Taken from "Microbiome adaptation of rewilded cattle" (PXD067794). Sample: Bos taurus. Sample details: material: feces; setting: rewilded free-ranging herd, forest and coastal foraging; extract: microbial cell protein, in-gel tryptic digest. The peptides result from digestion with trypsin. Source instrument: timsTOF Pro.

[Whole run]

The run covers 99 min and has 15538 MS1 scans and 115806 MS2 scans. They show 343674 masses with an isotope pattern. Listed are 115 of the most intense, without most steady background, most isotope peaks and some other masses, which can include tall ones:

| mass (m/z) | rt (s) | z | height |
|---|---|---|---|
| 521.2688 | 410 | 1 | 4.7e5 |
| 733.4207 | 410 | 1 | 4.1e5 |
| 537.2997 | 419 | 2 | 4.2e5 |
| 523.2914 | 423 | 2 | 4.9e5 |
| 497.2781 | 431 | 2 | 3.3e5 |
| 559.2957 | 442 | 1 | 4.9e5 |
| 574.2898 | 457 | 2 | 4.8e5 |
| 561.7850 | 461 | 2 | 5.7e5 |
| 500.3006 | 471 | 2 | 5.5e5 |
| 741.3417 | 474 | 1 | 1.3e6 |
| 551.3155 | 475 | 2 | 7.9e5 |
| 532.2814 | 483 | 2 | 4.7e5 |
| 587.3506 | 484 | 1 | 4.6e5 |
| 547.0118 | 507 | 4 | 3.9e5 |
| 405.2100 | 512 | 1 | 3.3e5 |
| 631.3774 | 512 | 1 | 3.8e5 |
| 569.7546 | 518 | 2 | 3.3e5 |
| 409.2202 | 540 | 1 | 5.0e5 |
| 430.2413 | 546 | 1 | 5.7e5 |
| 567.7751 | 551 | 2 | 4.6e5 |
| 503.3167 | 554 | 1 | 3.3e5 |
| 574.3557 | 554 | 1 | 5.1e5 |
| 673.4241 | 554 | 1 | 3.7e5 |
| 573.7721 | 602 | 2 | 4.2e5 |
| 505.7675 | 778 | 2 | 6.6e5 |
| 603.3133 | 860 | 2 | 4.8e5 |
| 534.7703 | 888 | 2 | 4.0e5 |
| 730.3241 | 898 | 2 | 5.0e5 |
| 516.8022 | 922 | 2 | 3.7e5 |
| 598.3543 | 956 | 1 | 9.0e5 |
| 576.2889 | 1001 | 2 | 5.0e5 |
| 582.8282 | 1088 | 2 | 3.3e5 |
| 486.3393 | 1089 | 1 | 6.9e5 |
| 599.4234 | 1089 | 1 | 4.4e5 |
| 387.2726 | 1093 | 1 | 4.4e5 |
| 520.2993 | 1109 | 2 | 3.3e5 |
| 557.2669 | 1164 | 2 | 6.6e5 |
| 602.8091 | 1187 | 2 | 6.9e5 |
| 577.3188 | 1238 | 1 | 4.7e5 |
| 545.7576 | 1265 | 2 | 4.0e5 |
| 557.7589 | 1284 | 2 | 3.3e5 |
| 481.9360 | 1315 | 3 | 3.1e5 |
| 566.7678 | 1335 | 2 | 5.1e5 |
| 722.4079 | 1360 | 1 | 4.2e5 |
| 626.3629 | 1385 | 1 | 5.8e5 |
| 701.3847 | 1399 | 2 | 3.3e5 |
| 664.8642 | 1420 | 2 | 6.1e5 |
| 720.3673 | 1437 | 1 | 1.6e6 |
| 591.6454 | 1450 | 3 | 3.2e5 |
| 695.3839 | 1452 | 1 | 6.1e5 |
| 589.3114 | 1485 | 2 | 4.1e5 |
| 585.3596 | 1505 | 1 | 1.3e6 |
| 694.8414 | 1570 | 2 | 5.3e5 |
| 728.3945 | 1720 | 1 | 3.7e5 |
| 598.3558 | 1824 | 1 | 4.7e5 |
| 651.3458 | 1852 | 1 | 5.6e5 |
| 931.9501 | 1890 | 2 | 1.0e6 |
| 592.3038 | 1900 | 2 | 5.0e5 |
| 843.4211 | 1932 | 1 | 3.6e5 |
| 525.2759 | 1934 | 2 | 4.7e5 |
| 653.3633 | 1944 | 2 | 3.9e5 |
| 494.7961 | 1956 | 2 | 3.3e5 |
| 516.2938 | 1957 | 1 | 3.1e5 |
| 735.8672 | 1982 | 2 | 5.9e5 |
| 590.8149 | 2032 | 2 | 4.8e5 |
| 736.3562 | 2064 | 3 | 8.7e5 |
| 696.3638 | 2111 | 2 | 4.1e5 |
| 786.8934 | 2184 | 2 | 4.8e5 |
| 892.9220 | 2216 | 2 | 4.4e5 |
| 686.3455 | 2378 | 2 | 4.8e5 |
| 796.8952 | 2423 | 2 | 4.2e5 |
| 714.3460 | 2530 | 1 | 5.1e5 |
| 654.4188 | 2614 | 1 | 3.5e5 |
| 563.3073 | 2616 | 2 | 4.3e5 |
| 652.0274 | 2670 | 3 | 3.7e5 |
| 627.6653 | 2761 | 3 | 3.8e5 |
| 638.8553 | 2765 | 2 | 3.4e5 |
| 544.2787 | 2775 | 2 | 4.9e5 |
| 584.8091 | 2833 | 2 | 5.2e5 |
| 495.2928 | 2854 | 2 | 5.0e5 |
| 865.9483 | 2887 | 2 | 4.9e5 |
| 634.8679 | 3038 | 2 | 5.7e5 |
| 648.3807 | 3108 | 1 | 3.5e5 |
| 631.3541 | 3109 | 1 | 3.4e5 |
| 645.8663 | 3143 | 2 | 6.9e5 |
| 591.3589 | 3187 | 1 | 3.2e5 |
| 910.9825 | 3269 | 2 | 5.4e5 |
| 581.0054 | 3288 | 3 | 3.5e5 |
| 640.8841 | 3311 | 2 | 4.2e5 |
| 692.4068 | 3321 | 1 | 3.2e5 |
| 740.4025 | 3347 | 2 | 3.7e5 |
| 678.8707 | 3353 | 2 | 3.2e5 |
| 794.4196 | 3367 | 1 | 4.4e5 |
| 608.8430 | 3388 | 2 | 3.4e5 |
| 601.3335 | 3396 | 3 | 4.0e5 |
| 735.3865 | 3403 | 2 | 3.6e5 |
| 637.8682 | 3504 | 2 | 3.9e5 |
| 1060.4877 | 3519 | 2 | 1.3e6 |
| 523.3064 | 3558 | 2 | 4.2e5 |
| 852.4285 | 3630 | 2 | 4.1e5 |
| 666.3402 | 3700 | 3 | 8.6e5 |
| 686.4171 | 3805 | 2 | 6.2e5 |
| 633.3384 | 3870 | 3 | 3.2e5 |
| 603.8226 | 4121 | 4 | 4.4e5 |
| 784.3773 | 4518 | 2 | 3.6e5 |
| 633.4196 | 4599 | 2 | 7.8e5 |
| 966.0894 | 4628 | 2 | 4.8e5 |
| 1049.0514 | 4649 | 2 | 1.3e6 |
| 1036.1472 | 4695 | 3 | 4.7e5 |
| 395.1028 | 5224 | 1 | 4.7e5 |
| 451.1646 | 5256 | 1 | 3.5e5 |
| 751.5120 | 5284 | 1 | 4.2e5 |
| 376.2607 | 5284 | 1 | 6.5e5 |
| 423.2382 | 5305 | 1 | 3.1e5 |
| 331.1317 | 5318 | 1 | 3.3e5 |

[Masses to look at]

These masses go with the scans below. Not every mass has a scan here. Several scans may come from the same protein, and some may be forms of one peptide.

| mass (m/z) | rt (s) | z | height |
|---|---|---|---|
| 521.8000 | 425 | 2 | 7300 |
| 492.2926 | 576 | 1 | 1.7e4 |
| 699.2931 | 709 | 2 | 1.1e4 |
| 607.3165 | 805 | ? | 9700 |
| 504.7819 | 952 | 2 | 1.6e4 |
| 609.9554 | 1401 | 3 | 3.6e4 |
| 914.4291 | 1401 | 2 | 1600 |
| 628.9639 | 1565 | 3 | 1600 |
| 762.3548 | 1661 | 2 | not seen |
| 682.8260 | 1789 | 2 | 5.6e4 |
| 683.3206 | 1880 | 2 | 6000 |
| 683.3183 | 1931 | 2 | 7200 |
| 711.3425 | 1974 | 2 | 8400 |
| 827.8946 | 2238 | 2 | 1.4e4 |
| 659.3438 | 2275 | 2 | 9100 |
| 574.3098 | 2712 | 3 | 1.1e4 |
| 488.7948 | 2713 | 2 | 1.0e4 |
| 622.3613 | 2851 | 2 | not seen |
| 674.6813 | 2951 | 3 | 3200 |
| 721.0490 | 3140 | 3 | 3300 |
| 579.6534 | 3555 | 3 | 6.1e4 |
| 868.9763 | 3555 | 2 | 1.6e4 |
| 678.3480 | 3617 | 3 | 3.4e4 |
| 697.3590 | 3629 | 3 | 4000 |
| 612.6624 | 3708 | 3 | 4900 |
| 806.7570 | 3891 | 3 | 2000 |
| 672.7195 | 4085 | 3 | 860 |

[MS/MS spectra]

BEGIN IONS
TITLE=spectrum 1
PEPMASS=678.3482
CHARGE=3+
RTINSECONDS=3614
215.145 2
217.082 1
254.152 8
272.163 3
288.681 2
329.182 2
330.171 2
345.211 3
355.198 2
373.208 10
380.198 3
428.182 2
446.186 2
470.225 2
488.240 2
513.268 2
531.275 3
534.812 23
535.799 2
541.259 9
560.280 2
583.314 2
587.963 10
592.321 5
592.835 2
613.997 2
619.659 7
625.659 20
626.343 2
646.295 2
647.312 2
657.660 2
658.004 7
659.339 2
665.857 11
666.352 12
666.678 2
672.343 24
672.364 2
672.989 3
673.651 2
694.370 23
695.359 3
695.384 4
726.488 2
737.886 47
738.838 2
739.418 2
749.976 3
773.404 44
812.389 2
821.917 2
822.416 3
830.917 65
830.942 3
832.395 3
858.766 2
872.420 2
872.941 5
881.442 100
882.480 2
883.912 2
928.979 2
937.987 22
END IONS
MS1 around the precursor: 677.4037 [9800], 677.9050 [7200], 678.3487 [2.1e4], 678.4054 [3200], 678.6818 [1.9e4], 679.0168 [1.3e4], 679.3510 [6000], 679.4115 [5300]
Shortlist:
  GTITDASGFDPLRDAEVLR (prob. 0.99)
Source protein: Annexin A11 (ANXA11, P27214)
Identified fragments:
* 881.442 = y16^2
* 830.917 = y15^2
* 737.886 = y13^2
* 773.404 = y14^2
* 672.343 = precursor-H2O^3
* 534.812 = y9^2
* 694.370 = y12^2
* 937.987 = y17^2
* 625.659 = y17^3
* 665.857 = y11^2
* 373.208 = b4
* 587.963 = y16^3
* 541.259 = b6-H2O
* 254.152 = b3-H2O
* 592.321 = y10^2
* 272.163 = b3
* 345.211 = a4
* 822.416 = y15-H2O^2 iso1
* 821.917 = y15-H2O^2
* 355.198 = b4-H2O
* 488.240 = b5
* 928.979 = y17-H2O^2
* 583.314 = y10-H2O^2
* 470.225 = b5-H2O
* 659.339 = y18^3
* 217.082 = internal TD

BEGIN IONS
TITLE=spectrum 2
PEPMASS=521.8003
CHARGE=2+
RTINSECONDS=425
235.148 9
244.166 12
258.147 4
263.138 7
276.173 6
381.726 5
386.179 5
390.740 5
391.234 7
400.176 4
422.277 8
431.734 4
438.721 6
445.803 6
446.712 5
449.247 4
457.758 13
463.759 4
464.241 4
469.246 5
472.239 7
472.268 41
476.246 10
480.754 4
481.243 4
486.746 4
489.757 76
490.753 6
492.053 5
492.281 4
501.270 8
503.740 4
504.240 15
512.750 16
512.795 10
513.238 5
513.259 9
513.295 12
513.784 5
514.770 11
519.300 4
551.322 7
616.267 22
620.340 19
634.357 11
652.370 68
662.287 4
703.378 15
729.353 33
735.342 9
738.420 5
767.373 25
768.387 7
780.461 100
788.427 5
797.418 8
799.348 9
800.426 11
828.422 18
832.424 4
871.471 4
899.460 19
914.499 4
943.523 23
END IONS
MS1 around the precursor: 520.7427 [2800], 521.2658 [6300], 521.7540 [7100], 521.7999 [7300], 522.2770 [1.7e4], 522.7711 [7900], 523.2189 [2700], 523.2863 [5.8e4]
Shortlist:
  VYKTEFKK (prob. 0.99)
Source protein: Annexin A11 (ANXA11, P27214)
Identified fragments:
* 780.461 = y6
* 652.370 = y5
* 472.268 = y7^2
* 943.523 = y7
* 513.295 = precursor-NH3^2
* 634.357 = y5-H2O
* 512.795 = precursor-H2O^2
* 235.148 = a2
* 422.277 = y3
* 391.234 = b3
* 551.322 = y4
* 263.138 = b2
* 768.387 = b6
* 276.173 = internal FK
* 390.740 = y6^2
* 381.726 = y6-H2O^2
* 463.759 = y7-NH3^2
* 492.281 = b4

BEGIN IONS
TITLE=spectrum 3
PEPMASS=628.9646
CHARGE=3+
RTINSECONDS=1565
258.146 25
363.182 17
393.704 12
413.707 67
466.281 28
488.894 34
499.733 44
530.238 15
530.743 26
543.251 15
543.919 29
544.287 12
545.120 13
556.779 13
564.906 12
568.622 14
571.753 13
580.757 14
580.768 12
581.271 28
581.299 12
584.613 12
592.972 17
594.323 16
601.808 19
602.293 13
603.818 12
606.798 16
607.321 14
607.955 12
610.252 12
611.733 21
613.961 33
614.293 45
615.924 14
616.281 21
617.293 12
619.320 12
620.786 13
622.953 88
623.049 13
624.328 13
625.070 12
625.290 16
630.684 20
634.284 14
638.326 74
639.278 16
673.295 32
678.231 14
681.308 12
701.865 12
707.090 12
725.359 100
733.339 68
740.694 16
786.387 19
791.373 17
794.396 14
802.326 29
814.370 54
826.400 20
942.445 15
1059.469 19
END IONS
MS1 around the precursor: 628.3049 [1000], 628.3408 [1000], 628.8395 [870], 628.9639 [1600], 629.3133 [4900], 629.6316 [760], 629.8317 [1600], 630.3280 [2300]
Shortlist:
  [+57.0215]-SLYHDITGDTSGDYRK (prob. 0.70)
Source protein: Annexin A11 (ANXA11, P27214), if the peptide is right
Identified fragments:
* 725.359 = y6
* 622.953 = precursor-H2O^3
* 638.326 = y5
* 413.707 = y7^2
* 814.370 = y14^2
* 499.733 = y9^2
* 488.894 = y13^3
* 673.295 = b5
* 466.281 = y3
* 258.146 = b2
* 826.400 = y7
* 1059.469 = b9
* 786.387 = b6
* 363.182 = y6^2
* 606.798 = y11^2
* 530.238 = b9^2
* 543.251 = y14^3
* 571.753 = b10-H2O^2
* 581.299 = y4
* 580.768 = b10^2

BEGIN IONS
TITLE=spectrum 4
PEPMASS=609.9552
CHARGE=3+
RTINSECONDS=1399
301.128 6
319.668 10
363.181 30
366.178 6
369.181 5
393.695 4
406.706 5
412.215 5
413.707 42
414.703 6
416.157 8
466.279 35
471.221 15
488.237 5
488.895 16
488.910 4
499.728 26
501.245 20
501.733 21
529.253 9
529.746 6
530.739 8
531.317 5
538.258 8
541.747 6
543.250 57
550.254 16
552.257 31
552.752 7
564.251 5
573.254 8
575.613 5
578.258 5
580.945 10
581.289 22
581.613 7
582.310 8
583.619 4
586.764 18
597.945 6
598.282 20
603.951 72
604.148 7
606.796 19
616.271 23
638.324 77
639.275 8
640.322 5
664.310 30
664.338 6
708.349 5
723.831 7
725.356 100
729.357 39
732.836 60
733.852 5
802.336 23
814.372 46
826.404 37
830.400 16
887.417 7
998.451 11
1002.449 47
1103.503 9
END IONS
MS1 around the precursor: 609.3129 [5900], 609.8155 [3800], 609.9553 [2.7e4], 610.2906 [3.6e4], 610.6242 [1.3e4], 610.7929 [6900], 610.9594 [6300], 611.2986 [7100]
Shortlist:
  SLYHDITGDTSGDYRK (prob. 0.99)
Source protein: Annexin A11 (ANXA11, P27214)
Identified fragments:
* 725.356 = y6
* 638.324 = y5
* 603.951 = precursor-H2O^3
* 732.836 = y13^2
* 543.250 = b10-H2O^2
* 1002.449 = b9
* 814.372 = y14^2
* 413.707 = y7^2
* 729.357 = b6
* 826.404 = y7
* 466.279 = y3
* 552.257 = b10^2
* 664.310 = y12^2
* 363.181 = y6^2
* 499.728 = y9^2
* 616.271 = b5
* 501.733 = b9^2
* 501.245 = b4
* 598.282 = y11-NH3^2
* 606.796 = y11^2
* 586.764 = b11-H2O^2
* 488.895 = y13^3
* 550.254 = y10^2
* 830.400 = b7
* 471.221 = y8^2
* 998.451 = y9
* 580.945 = y15^3
* 319.668 = y5^2
* 1103.503 = b10
* 416.157 = internal YHD
* 723.831 = y13-H2O^2
* 887.417 = b8
* 301.128 = internal YH
* 366.178 = internal HDI
* 541.747 = y10-NH3^2
* 406.706 = b7-H2O^2

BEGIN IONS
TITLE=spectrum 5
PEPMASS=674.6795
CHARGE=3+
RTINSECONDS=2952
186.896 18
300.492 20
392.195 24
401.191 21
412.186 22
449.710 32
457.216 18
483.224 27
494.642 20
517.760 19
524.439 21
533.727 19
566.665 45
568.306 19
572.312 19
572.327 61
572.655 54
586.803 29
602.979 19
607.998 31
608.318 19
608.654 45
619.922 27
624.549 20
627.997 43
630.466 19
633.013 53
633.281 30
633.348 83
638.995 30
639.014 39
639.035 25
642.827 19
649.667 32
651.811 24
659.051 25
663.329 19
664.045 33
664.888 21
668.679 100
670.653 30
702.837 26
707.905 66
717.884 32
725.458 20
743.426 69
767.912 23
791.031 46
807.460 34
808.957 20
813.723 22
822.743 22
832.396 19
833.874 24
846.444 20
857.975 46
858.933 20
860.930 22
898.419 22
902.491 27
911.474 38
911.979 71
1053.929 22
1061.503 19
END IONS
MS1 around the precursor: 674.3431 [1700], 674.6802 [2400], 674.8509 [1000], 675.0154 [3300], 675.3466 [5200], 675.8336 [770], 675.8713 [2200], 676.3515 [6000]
Shortlist: no reliable match

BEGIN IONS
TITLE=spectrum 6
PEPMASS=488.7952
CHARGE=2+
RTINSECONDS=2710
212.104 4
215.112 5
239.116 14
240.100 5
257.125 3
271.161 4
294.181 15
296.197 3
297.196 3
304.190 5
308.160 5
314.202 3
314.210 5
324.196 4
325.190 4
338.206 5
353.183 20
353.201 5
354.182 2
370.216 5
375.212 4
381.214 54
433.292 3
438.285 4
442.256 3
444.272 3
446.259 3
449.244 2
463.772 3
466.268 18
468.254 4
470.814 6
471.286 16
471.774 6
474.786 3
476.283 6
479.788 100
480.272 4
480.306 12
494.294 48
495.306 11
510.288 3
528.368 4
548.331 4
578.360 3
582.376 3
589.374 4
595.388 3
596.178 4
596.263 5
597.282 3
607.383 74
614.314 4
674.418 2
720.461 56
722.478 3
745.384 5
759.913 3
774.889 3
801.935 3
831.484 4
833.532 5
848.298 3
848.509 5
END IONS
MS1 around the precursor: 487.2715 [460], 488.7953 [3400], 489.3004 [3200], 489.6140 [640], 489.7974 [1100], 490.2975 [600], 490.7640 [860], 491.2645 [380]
Shortlist:
  QQILLSFK (prob. 0.99)
Source protein: Annexin A11 (ANXA11, P27214)
Identified fragments:
* 479.788 = precursor-H2O^2
* 607.383 = y5
* 720.461 = y6
* 381.214 = y3
* 494.294 = y4
* 353.183 = b3-NH3
* 466.268 = b4-NH3
* 294.181 = y2
* 239.116 = b2-H2O
* 476.283 = y4-H2O
* 304.190 = y5^2
* 240.100 = b2-NH3
* 370.216 = b3
* 848.509 = y7
* 831.484 = y7-NH3
* 589.374 = y5-H2O
* 257.125 = b2
* 578.360 = b5-H2O

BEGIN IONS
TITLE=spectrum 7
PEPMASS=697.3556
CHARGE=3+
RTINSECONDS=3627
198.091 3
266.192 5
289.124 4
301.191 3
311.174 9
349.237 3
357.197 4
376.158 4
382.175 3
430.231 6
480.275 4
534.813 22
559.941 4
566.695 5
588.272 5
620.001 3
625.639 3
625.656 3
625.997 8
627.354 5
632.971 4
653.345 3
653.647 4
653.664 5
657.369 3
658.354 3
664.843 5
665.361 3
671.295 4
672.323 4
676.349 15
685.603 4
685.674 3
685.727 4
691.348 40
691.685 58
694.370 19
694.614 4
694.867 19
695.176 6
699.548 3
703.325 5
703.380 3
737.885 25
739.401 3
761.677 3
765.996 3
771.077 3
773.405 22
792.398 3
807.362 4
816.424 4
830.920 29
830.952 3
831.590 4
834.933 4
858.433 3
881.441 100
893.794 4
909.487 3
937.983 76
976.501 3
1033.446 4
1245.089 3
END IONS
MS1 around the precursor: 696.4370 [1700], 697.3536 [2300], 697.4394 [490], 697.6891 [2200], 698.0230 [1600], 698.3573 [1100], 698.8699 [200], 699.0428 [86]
Shortlist:
  [+57.0215]-GTITDASGFDPLRDAEVLR (prob. 0.35)
Source protein: Annexin A11 (ANXA11, P27214), if the peptide is right
Identified fragments:
* 881.441 = y16^2
* 937.983 = y17^2
* 691.685 = precursor-NH3^3
* 691.348 = precursor-H2O^3
* 830.920 = y15^2
* 737.885 = y13^2
* 534.813 = y9^2
* 773.405 = y14^2
* 694.867 = y12^2 iso1
* 694.370 = y12^2
* 311.174 = b3-H2O
* 430.231 = b4
* 703.325 = b7
* 625.656 = y17^3

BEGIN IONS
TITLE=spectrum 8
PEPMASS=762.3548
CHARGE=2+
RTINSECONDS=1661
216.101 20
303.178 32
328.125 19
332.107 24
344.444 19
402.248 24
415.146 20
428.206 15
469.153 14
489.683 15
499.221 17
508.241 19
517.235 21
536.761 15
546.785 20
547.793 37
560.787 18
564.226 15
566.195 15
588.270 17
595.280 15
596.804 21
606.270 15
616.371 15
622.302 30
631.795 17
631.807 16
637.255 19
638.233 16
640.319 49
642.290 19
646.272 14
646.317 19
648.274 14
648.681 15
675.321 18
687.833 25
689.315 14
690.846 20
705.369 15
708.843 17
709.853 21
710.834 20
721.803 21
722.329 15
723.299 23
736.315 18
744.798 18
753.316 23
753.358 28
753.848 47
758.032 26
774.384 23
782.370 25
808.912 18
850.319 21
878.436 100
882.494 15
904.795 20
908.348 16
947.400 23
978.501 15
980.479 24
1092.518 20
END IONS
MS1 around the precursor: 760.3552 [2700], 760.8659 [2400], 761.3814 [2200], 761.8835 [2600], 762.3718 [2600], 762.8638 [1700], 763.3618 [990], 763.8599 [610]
Shortlist:
  DESTNVDM[+15.9949]TLVQR (prob. 0.95)
Source protein: Annexin A11 (ANXA11, P27214)
Identified fragments:
* 878.436 = y7
* 640.319 = y11^2
* 753.848 = precursor-NH3^2
* 303.178 = y2
* 753.358 = precursor-H2O^2
* 332.107 = b3
* 402.248 = y3
* 596.804 = y10^2
* 415.146 = b4-H2O
* 908.348 = b8
* 631.807 = y11-NH3^2
* 616.371 = y5
* 646.272 = b6

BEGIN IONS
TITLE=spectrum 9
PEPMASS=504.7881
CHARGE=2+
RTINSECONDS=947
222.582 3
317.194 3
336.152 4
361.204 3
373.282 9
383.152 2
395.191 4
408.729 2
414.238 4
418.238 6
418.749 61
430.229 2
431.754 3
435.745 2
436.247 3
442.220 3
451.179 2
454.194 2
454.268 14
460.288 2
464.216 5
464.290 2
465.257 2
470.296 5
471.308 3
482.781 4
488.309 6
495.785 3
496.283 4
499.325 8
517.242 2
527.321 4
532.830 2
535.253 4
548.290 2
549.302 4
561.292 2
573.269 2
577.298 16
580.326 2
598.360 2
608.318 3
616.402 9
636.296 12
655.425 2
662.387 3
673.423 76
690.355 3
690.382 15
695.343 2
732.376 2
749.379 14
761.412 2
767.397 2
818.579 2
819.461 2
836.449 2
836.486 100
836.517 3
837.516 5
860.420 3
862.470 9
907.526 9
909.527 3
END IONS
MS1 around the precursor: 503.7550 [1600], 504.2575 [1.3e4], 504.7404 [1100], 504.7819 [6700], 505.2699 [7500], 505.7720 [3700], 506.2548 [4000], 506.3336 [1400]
Shortlist:
  TAYGKDLIK (prob. 0.99)
Source protein: Annexin A11 (ANXA11, P27214)
Identified fragments:
* 836.486 = y7
* 673.423 = y6
* 418.749 = y7^2
* 454.268 = y8^2
* 749.379 = b7
* 636.296 = b6
* 616.402 = y5
* 907.526 = y8
* 373.282 = y3
* 862.470 = b8
* 488.309 = y4
* 464.216 = internal YGKD
* 470.296 = y4-H2O
* 496.283 = precursor-NH3^2
* 336.152 = b3
* 414.238 = internal GKDL
* 495.785 = precursor-H2O^2
* 655.425 = y6-H2O
* 819.461 = y7-NH3

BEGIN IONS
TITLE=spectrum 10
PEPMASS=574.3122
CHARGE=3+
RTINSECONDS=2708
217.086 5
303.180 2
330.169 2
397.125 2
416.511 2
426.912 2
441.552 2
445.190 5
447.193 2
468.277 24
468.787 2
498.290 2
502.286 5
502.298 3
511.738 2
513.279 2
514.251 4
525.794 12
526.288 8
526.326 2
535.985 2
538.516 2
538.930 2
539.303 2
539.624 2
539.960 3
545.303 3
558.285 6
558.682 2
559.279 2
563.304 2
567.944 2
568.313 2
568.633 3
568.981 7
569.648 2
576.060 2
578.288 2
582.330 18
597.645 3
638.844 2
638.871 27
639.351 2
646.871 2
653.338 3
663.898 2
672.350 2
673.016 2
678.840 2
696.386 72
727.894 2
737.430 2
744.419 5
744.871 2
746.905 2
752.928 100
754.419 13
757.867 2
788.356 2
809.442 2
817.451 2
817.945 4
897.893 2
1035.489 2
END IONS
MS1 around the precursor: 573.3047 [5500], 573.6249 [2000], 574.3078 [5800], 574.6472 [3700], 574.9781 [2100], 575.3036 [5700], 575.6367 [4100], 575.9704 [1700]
Shortlist:
  SEIDLLDIRAEYKR (prob. 0.99)
Source protein: Annexin A11 (ANXA11, P27214)
Identified fragments:
* 752.928 = y12^2
* 696.386 = y11^2
* 638.871 = y10^2
* 468.277 = y7^2
* 582.330 = y9^2
* 525.794 = y8^2
* 558.285 = b5
* 502.286 = y12^3
* 744.419 = y12-NH3^2
* 445.190 = b4
* 545.303 = y13^3
* 653.338 = b6-H2O
* 568.633 = precursor-NH3^3
* 578.288 = y4-NH3
* 817.451 = y13^2
* 568.313 = precursor-H2O^3
* 330.169 = b3

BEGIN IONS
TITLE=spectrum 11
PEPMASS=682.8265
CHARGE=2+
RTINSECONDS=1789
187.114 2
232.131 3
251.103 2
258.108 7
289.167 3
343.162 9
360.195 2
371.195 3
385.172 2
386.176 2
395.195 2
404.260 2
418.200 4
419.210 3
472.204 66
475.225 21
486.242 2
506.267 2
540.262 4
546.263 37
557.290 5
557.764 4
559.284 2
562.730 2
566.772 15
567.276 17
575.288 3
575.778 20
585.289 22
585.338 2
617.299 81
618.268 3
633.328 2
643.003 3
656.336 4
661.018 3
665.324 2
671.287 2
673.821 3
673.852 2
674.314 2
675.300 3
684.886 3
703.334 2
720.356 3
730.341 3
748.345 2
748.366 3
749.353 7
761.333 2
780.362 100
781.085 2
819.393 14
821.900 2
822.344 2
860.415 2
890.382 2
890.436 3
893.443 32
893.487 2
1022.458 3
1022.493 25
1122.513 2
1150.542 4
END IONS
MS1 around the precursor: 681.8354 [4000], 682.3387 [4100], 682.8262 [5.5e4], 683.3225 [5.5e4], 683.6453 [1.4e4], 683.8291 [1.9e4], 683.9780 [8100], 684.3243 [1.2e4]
Shortlist:
  DVQELYAAGENR (prob. 0.99)
Source protein: Annexin A11 (ANXA11, P27214)
Identified fragments:
* 780.362 = y7
* 617.299 = y6
* 472.204 = b4
* 546.263 = y5
* 893.443 = y8
* 1022.493 = y9
* 585.289 = b5
* 475.225 = y4
* 575.778 = y10^2
* 567.276 = b5-H2O
* 566.772 = y10-H2O^2
* 819.393 = b7
* 343.162 = b3
* 258.108 = internal QE
* 557.290 = a5
* 1150.542 = y10
* 418.200 = y3
* 289.167 = y2
* 371.195 = internal QEL
* 720.356 = a6
* 890.436 = b8
* 673.821 = precursor-H2O^2
* 730.341 = b6-H2O
* 748.345 = b6
* 674.314 = precursor-NH3^2

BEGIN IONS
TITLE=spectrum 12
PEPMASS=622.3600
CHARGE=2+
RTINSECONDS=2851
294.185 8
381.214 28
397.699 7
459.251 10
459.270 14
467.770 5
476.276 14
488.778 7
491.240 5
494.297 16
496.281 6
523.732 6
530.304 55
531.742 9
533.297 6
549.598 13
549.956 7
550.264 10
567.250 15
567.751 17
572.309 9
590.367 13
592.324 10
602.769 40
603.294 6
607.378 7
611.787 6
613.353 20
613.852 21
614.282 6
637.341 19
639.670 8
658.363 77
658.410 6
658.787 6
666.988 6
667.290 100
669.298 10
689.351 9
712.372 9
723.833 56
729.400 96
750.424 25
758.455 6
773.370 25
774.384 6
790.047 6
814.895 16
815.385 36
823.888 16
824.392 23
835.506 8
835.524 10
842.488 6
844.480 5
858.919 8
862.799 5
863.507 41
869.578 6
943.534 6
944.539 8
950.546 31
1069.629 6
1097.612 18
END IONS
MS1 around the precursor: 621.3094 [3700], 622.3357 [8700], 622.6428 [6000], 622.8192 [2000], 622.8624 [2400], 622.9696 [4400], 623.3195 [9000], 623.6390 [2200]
Against scan 6, the neutral mass is about 267.13 Da heavier. Recurring here: scan 6's y2, y3, y4 and y5. Moved by the same mass: scan 6's b3 to 637.341 (b5 here).
Shortlist:
  [-17.0265]-QRQQILLSFK (prob. 0.98)
Source protein: Annexin A11 (ANXA11, P27214)
Identified fragments:
* 863.507 = b7
* 950.546 = b8
* 381.214 = y3
* 750.424 = b6
* 613.852 = precursor-NH3^2
* 613.353 = precursor-H2O^2
* 637.341 = b5
* 1097.612 = b9
* 494.297 = y4
* 294.185 = y2
* 607.378 = y5

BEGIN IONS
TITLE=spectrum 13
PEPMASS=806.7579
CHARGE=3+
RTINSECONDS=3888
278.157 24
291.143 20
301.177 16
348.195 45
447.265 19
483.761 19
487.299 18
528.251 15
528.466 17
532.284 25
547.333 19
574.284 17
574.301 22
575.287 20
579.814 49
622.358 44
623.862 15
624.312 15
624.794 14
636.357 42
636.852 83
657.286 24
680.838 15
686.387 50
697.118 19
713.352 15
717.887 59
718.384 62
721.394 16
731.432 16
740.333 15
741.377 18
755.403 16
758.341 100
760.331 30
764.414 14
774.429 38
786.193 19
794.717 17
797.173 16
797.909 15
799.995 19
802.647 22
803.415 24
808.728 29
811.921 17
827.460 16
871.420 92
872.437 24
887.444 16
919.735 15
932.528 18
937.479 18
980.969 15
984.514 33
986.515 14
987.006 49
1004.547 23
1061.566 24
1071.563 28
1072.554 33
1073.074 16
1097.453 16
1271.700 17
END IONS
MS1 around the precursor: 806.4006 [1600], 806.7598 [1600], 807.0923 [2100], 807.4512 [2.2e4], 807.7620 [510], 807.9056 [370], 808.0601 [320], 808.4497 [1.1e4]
Shortlist:
  LYAVVTREEPIYIITEYM[+15.9949]AK (prob. 0.99)
Source protein: Tyrosine-protein kinase (LYN, F1N261)
Identified fragments:
* 758.341 = y6
* 871.420 = y7
* 718.384 = b12^2 iso1
* 717.887 = b12^2
* 579.814 = b10^2
* 348.195 = b3
* 636.357 = b11^2
* 774.429 = b13^2
* 984.514 = y8
* 1071.563 = y18^2
* 657.286 = y5
* 1061.566 = b9
* 447.265 = b4
* 483.761 = y8-H2O^2
* 932.528 = b8
* 574.284 = y9^2
* 1271.700 = b11
* 740.333 = y6-H2O
* 528.251 = y4
* 986.515 = y16^2

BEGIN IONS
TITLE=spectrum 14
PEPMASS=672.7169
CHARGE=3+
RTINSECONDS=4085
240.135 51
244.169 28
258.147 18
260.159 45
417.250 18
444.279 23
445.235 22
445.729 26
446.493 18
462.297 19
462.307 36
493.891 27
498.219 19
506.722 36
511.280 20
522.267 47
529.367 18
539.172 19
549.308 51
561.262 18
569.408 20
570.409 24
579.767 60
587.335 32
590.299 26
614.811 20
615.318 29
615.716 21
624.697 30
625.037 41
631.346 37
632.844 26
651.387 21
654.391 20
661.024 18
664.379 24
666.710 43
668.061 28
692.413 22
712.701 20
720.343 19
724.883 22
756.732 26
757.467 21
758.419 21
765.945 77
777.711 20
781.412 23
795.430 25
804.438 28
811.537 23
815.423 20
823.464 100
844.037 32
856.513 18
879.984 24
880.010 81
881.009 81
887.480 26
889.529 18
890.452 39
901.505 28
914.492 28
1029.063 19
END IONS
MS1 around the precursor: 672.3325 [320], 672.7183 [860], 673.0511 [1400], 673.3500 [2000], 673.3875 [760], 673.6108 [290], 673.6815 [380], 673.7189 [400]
Shortlist:
  GSLLDFLKSDEGGKVLLPK (prob. 0.90)
Source protein: Tyrosine-protein kinase (LYN, F1N261)
Identified fragments:
* 823.464 = y15^2
* 880.010 = y16^2
* 765.945 = y14^2
* 240.135 = b3-H2O
* 666.710 = precursor-H2O^3
* 615.318 = b6-H2O
* 244.169 = y2
* 811.537 = y8
* 692.413 = y13^2
* 569.408 = y5
* 258.147 = b3

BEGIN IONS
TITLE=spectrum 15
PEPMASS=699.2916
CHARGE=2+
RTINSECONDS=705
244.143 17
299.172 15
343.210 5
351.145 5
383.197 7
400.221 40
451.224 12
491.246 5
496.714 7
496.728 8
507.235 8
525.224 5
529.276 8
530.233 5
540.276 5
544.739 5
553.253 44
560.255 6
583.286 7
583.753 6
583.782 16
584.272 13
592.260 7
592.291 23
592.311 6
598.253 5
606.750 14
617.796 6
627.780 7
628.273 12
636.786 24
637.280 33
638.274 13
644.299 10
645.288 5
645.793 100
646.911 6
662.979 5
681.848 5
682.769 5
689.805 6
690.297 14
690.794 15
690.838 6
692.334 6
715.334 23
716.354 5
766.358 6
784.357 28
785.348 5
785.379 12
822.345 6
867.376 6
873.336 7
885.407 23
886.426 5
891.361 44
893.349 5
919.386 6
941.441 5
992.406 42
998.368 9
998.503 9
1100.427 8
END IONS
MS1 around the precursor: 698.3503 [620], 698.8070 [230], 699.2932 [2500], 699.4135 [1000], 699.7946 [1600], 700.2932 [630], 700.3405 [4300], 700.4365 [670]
Shortlist: no confident match

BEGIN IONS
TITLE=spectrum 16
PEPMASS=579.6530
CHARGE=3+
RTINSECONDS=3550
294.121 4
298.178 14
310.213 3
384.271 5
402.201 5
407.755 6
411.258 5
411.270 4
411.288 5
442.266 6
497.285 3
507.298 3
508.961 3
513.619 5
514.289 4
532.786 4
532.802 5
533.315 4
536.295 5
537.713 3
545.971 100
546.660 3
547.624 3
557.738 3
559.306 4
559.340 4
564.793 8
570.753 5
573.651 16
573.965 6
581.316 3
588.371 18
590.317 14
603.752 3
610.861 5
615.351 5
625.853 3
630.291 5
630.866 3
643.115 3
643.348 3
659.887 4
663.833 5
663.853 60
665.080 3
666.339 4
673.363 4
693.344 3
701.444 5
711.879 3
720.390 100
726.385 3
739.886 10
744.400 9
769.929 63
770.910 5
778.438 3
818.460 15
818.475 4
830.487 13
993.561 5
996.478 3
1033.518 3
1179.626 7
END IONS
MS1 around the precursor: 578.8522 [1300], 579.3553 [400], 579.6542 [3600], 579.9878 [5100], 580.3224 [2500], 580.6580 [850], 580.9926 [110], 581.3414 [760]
Shortlist:
  TPVLFDAYEIKEAIK (prob. 0.99)
Source protein: Annexin A11 (ANXA11, P27214)
Identified fragments:
* 720.390 = y12^2
* 545.971 = y14^3
* 769.929 = y13^2
* 663.853 = y11^2
* 588.371 = y5
* 573.651 = precursor-H2O^3
* 818.460 = y14^2
* 298.178 = b3
* 590.317 = y10^2
* 830.487 = y7
* 744.400 = b7
* 1179.626 = y10
* 442.266 = y4-H2O
* 993.561 = y8
* 532.802 = y9^2
* 411.258 = b4
* 701.444 = y6
* 513.619 = y13^3
* 673.363 = b6
* 581.316 = y10-H2O^2
* 643.348 = internal PVLFDA
* 310.213 = internal PVL
* 711.879 = y12-NH3^2
* 726.385 = b7-H2O
* 497.285 = y8^2

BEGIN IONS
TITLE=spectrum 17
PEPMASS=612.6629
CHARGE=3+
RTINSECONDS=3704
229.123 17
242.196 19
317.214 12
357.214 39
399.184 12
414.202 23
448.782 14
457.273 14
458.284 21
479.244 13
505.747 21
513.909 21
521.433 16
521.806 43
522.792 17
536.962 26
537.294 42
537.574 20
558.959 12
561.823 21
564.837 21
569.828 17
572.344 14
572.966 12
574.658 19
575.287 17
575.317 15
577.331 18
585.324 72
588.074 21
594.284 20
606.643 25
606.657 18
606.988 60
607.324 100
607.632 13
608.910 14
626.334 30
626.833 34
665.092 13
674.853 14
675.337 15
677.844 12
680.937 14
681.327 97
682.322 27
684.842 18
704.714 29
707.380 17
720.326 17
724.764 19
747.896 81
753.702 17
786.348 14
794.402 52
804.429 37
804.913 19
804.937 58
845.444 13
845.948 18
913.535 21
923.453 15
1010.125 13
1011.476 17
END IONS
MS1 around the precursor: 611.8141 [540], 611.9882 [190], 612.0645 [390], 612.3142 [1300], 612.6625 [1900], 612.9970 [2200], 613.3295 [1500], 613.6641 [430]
Shortlist:
  DLIKDLKSELSGNFEK (prob. 0.99)
Source protein: Annexin A11 (ANXA11, P27214)
Identified fragments:
* 607.324 = precursor-NH3^3 iso1
* 681.327 = y6
* 747.896 = y13^2
* 585.324 = b5
* 606.988 = precursor-NH3^3
* 804.937 = y14^2 iso1
* 794.402 = y7
* 357.214 = internal IKD
* 804.429 = y14^2
* 626.833 = y11^2 iso1
* 626.334 = y11^2
* 913.535 = b8
* 505.747 = y9^2
* 594.284 = y5
* 845.948 = b15^2 iso1
* 606.657 = precursor-H2O^3
* 569.828 = b10-NH3^2
* 707.380 = b13^2
* 675.337 = y12-NH3^2
* 923.453 = y8
* 674.853 = y12-H2O^2
* 457.273 = b8^2
* 845.444 = b15^2

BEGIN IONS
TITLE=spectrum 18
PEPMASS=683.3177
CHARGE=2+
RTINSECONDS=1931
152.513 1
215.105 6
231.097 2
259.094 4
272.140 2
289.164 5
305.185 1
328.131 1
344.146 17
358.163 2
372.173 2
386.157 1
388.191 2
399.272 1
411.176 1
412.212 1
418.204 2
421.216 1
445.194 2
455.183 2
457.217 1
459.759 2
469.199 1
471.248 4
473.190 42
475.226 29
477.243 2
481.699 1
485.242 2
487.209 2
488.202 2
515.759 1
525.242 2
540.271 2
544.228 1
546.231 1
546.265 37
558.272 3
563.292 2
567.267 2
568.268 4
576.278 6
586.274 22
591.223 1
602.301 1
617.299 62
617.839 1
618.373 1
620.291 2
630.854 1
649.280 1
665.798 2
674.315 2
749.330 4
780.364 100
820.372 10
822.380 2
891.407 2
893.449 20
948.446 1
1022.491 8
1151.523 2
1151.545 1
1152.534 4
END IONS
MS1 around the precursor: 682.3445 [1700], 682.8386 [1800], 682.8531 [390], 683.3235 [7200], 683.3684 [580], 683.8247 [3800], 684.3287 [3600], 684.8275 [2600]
Relative to scan 11, the neutral mass is about 0.98 Da heavier. The peaks in common include that scan's y2, y3, y4, y5, y6, y7, y8 and y9. Moved by the same mass: scan 11's b3 to 344.146, b4 to 473.190, b5 to 586.274, b6 to 749.330, b7 to 820.372.
Shortlist:
  DVQ[+0.9840]ELYAAGENR (prob. 0.99)
Source protein: Annexin A11 (ANXA11, P27214)
Identified fragments:
* 780.364 = y7
* 617.299 = y6
* 473.190 = b4
* 546.265 = y5
* 475.226 = y4
* 586.274 = b5
* 893.449 = y8
* 344.146 = b3
* 820.372 = b7
* 1022.491 = y9
* 215.105 = b2
* 576.278 = y10^2
* 289.164 = y2
* 259.094 = internal Q[+0.9840]E
* 749.330 = b6
* 471.248 = internal VQ[+0.9840]EL
* 568.268 = b5-H2O
* 567.267 = y10-H2O^2
* 891.407 = b8
* 358.163 = internal VQ[+0.9840]E
* 455.183 = b4-H2O
* 418.204 = y3
* 1151.523 = y10
* 445.194 = a4
* 272.140 = y2-NH3
* 231.097 = internal Q[+0.9840]E-CO
* 674.315 = precursor-H2O^2
* 457.217 = y4-H2O
* 948.446 = b9

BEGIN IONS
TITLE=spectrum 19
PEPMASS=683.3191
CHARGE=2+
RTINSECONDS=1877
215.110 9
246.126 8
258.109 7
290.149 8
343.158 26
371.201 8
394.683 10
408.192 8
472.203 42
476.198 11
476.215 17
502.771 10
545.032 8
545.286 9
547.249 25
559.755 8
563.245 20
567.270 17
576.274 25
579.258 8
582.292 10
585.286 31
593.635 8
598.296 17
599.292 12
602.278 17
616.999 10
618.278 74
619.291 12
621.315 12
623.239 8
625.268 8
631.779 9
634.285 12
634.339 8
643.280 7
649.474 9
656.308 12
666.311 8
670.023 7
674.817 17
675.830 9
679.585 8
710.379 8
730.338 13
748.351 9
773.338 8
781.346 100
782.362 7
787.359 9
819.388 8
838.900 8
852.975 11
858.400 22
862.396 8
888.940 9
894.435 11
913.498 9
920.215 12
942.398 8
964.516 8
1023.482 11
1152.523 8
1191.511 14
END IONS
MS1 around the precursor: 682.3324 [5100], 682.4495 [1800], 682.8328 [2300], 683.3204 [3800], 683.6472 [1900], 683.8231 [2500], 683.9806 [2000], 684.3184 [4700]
Compared with scan 11, the neutral mass is about 0.99 Da heavier. Recurring here: that scan's b3, b4, b5, b6 and b7. Shifted by that mass: that scan's y2 to 290.149, y4 to 476.215, y5 to 547.249, y6 to 618.278, y7 to 781.346.
Shortlist:
  DVQELYAAGEN[+0.9840]R (prob. 0.98)
Source protein: Annexin A11 (ANXA11, P27214)
Identified fragments:
* 781.346 = y7
* 618.278 = y6
* 472.203 = b4
* 585.286 = b5
* 343.158 = b3
* 576.274 = y10^2
* 547.249 = y5
* 476.215 = y4
* 567.270 = b5-H2O
* 674.817 = precursor-NH3^2
* 1191.511 = b11
* 730.338 = b6-H2O
* 894.435 = y8
* 1023.482 = y9
* 748.351 = b6
* 819.388 = b7
* 290.149 = y2
* 258.109 = internal QE

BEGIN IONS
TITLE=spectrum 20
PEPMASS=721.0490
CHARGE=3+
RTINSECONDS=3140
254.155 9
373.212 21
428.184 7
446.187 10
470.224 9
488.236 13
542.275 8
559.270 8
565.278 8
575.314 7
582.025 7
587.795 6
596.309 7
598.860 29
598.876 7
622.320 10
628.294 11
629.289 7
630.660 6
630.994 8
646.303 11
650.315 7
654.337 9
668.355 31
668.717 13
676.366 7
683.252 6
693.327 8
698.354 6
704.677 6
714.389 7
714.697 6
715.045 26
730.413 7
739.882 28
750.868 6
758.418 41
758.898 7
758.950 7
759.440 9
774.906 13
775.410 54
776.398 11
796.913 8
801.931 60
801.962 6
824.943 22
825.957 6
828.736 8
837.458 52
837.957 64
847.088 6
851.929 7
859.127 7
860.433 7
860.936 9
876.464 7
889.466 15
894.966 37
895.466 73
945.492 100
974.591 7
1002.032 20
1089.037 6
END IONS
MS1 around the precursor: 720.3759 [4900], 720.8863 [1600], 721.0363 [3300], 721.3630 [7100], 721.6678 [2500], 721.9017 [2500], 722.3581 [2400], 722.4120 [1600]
Against scan 1, the neutral mass is about 128.10 Da heavier. Recurring here: that scan's b4 and b5. Moved by the same mass, divided by the ion's charge: that scan's y9^2 to 598.860 (y10^2 here), y12^2 to 758.418 (y13^2 here), y13^2 to 801.931 (y14^2 here), y14^2 to 837.458 (y15^2 here), y15^2 to 894.966 (y16^2 here).
Shortlist:
  GTITDASGFDPLRDAEVLRK (prob. 0.90)
Source protein: Annexin A11 (ANXA11, P27214)
Identified fragments:
* 945.492 = y17^2
* 895.466 = y16^2 iso1
* 837.957 = y15^2 iso1
* 801.931 = y14^2
* 837.458 = y15^2
* 758.418 = y13^2
* 894.966 = y16^2
* 668.355 = y18^3
* 598.860 = y10^2
* 715.045 = precursor-H2O^3
* 373.212 = b4
* 1002.032 = y18^2
* 488.236 = b5
* 646.303 = b7
* 628.294 = b7-H2O
* 254.155 = b3-H2O
* 470.224 = b5-H2O
* 630.994 = y17^3 iso1
* 559.270 = b6
* 630.660 = y17^3

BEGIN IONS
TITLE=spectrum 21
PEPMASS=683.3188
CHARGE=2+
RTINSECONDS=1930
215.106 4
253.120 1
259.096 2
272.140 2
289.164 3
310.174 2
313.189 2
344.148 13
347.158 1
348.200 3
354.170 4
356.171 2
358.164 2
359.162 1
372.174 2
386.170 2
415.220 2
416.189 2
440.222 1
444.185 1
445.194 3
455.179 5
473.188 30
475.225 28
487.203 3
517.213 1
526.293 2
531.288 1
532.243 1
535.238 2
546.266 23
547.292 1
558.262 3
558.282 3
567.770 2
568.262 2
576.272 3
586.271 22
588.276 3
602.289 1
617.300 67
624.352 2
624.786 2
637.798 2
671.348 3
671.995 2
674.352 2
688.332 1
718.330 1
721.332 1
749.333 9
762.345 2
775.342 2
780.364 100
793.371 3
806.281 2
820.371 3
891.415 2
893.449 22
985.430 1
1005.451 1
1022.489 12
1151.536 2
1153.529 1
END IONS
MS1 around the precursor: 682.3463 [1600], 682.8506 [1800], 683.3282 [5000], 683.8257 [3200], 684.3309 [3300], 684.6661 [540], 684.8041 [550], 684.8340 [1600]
The same precursor as scan 18 and at about the same time. The peaks in common include that scan's y4, y5, y6, y7, y8, y9, y10 and y10^2.
Shortlist:
  DVQ[+0.9840]ELYAAGENR (prob. 0.99)
Source protein: Annexin A11 (ANXA11, P27214)
Identified fragments:
* 780.364 = y7
* 617.300 = y6
* 473.188 = b4
* 475.225 = y4
* 546.266 = y5
* 893.449 = y8
* 586.271 = b5
* 344.148 = b3
* 1022.489 = y9
* 749.333 = b6
* 455.179 = b4-H2O
* 215.106 = b2
* 820.371 = b7
* 576.272 = y10^2
* 445.194 = a4
* 558.282 = a5
* 289.164 = y2
* 1151.536 = y10
* 535.238 = internal Q[+0.9840]ELY
* 762.345 = y7-H2O
* 358.164 = internal VQ[+0.9840]E
* 272.140 = y2-NH3
* 372.174 = internal Q[+0.9840]EL
* 891.415 = b8
* 568.262 = b5-H2O
* 1005.451 = y9-NH3

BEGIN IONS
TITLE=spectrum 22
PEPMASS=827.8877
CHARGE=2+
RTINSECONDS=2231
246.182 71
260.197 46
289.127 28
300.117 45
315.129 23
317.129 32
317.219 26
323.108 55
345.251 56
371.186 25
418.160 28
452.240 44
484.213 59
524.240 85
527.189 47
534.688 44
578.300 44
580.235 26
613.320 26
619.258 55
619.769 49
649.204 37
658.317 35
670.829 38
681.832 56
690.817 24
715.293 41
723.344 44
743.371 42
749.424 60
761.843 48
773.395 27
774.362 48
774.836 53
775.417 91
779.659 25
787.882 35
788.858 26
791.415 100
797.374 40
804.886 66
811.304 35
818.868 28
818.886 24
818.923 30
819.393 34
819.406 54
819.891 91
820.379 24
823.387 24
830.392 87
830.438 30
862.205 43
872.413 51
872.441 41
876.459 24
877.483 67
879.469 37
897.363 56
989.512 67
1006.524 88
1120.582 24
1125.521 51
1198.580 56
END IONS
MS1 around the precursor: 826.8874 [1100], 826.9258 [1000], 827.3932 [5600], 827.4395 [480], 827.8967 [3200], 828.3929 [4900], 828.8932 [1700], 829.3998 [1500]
Shortlist:
  EM[+15.9949]SGDLEQGM[+31.9898]LAVVK (prob. 0.35)
Source protein: Annexin A11 (ANXA11, P27214), if the peptide is right
Identified fragments:
* 1006.524 = y9
* 246.182 = y2
* 877.483 = y8
* 749.424 = y7
* 345.251 = y3
* 300.117 = b3-CH4SO
* 819.393 = precursor-H2O^2 iso1
* 818.886 = precursor-H2O^2

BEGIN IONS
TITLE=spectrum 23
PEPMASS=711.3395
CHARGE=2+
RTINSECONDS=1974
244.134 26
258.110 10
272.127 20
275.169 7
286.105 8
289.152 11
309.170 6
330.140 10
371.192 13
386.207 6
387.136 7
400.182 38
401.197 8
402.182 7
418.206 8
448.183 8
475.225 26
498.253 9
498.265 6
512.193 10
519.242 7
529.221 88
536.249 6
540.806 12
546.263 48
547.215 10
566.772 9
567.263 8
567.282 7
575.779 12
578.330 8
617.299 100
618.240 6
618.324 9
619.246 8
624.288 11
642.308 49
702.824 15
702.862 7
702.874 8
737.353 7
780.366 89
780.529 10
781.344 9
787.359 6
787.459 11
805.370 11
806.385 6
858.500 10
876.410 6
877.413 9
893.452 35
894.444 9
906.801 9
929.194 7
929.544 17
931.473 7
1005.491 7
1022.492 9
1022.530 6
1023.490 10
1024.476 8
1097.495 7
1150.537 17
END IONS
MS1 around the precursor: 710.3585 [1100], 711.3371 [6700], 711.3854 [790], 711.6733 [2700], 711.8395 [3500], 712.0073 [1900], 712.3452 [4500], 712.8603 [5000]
Compared with scan 11, this peptide measures about 57.03 Da heavier. Shared peaks include scan 11's y4, y5, y6, y7, y8, y9, y10 and y10^2. Moved by the same mass: scan 11's b3 to 400.182, b4 to 529.221, b5 to 642.308, b6 to 805.370, b7 to 876.410.
Shortlist:
  [+57.0215]-DVQELYAAGENR (prob. 0.70)
Source protein: Annexin A11 (ANXA11, P27214), if the peptide is right
Identified fragments:
* 617.299 = y6
* 780.366 = y7
* 529.221 = b4
* 642.308 = b5
* 546.263 = y5
* 400.182 = b3
* 893.452 = y8
* 244.134 = a2
* 475.225 = y4
* 272.127 = b2
* 1150.537 = y10
* 702.824 = precursor-NH3^2
* 371.192 = internal QEL
* 575.779 = y10^2
* 805.370 = b6
* 258.110 = internal QE
* 1023.490 = y9 iso1
* 512.193 = b4-NH3
* 566.772 = y10-H2O^2
* 1022.492 = y9
* 418.206 = y3
* 567.263 = y10-NH3^2
* 787.359 = b6-H2O
* 876.410 = b7

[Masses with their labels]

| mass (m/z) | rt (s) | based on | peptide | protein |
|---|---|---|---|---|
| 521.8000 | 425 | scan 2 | VYKTEFKK | ANXA11 |
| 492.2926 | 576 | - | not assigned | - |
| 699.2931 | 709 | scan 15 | not assigned | - |
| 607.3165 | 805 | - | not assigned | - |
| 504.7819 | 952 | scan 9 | TAYGKDLIK | ANXA11 |
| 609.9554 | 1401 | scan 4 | SLYHDITGDTSGDYRK | ANXA11 |
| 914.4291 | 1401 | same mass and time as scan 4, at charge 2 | SLYHDITGDTSGDYRK | ANXA11 |
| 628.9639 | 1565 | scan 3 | [+57.0215]-SLYHDITGDTSGDYRK (uncertain) | ANXA11, if the peptide is right |
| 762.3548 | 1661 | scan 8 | DESTNVDM[+15.9949]TLVQR | ANXA11 |
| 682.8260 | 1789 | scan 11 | DVQELYAAGENR | ANXA11 |
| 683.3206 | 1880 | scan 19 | DVQELYAAGEN[+0.9840]R | ANXA11 |
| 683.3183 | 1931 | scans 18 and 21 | DVQ[+0.9840]ELYAAGENR | ANXA11 |
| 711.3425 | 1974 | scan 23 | [+57.0215]-DVQELYAAGENR (uncertain) | ANXA11, if the peptide is right |
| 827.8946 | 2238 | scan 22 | EM[+15.9949]SGDLEQGM[+31.9898]LAVVK (only a guess) | ANXA11, if the peptide is right |
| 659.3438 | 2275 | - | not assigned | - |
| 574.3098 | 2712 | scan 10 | SEIDLLDIRAEYKR | ANXA11 |
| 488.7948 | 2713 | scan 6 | QQILLSFK | ANXA11 |
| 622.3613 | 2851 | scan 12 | [-17.0265]-QRQQILLSFK | ANXA11 |
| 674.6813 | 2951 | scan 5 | not assigned | - |
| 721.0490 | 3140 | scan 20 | GTITDASGFDPLRDAEVLRK | ANXA11 |
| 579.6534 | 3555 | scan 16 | TPVLFDAYEIKEAIK | ANXA11 |
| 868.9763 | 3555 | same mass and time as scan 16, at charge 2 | TPVLFDAYEIKEAIK | ANXA11 |
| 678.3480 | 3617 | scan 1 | GTITDASGFDPLRDAEVLR | ANXA11 |
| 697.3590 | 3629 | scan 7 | [+57.0215]-GTITDASGFDPLRDAEVLR (only a guess) | ANXA11, if the peptide is right |
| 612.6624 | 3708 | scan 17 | DLIKDLKSELSGNFEK | ANXA11 |
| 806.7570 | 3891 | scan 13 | LYAVVTREEPIYIITEYM[+15.9949]AK | LYN |
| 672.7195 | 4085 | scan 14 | GSLLDFLKSDEGGKVLLPK | LYN |

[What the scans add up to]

- Scans 1, 2, 4, 6, 8, 9, 10, 11, 12, 16, 17, 18, 19, 20 and 21: 12 peptides of Annexin A11 (ANXA11, P27214). These scans cover residues 190-209, 232-262, 270-284, 311-318, 345-369, 460-473 and 478-493 of its 503 residues. Scans 3, 7, 22 and 23 may belong here too.
- Scans 13 and 14: 2 peptides of Tyrosine-protein kinase (LYN, F1N261). These scans cover residues 305-343 of its 512 residues.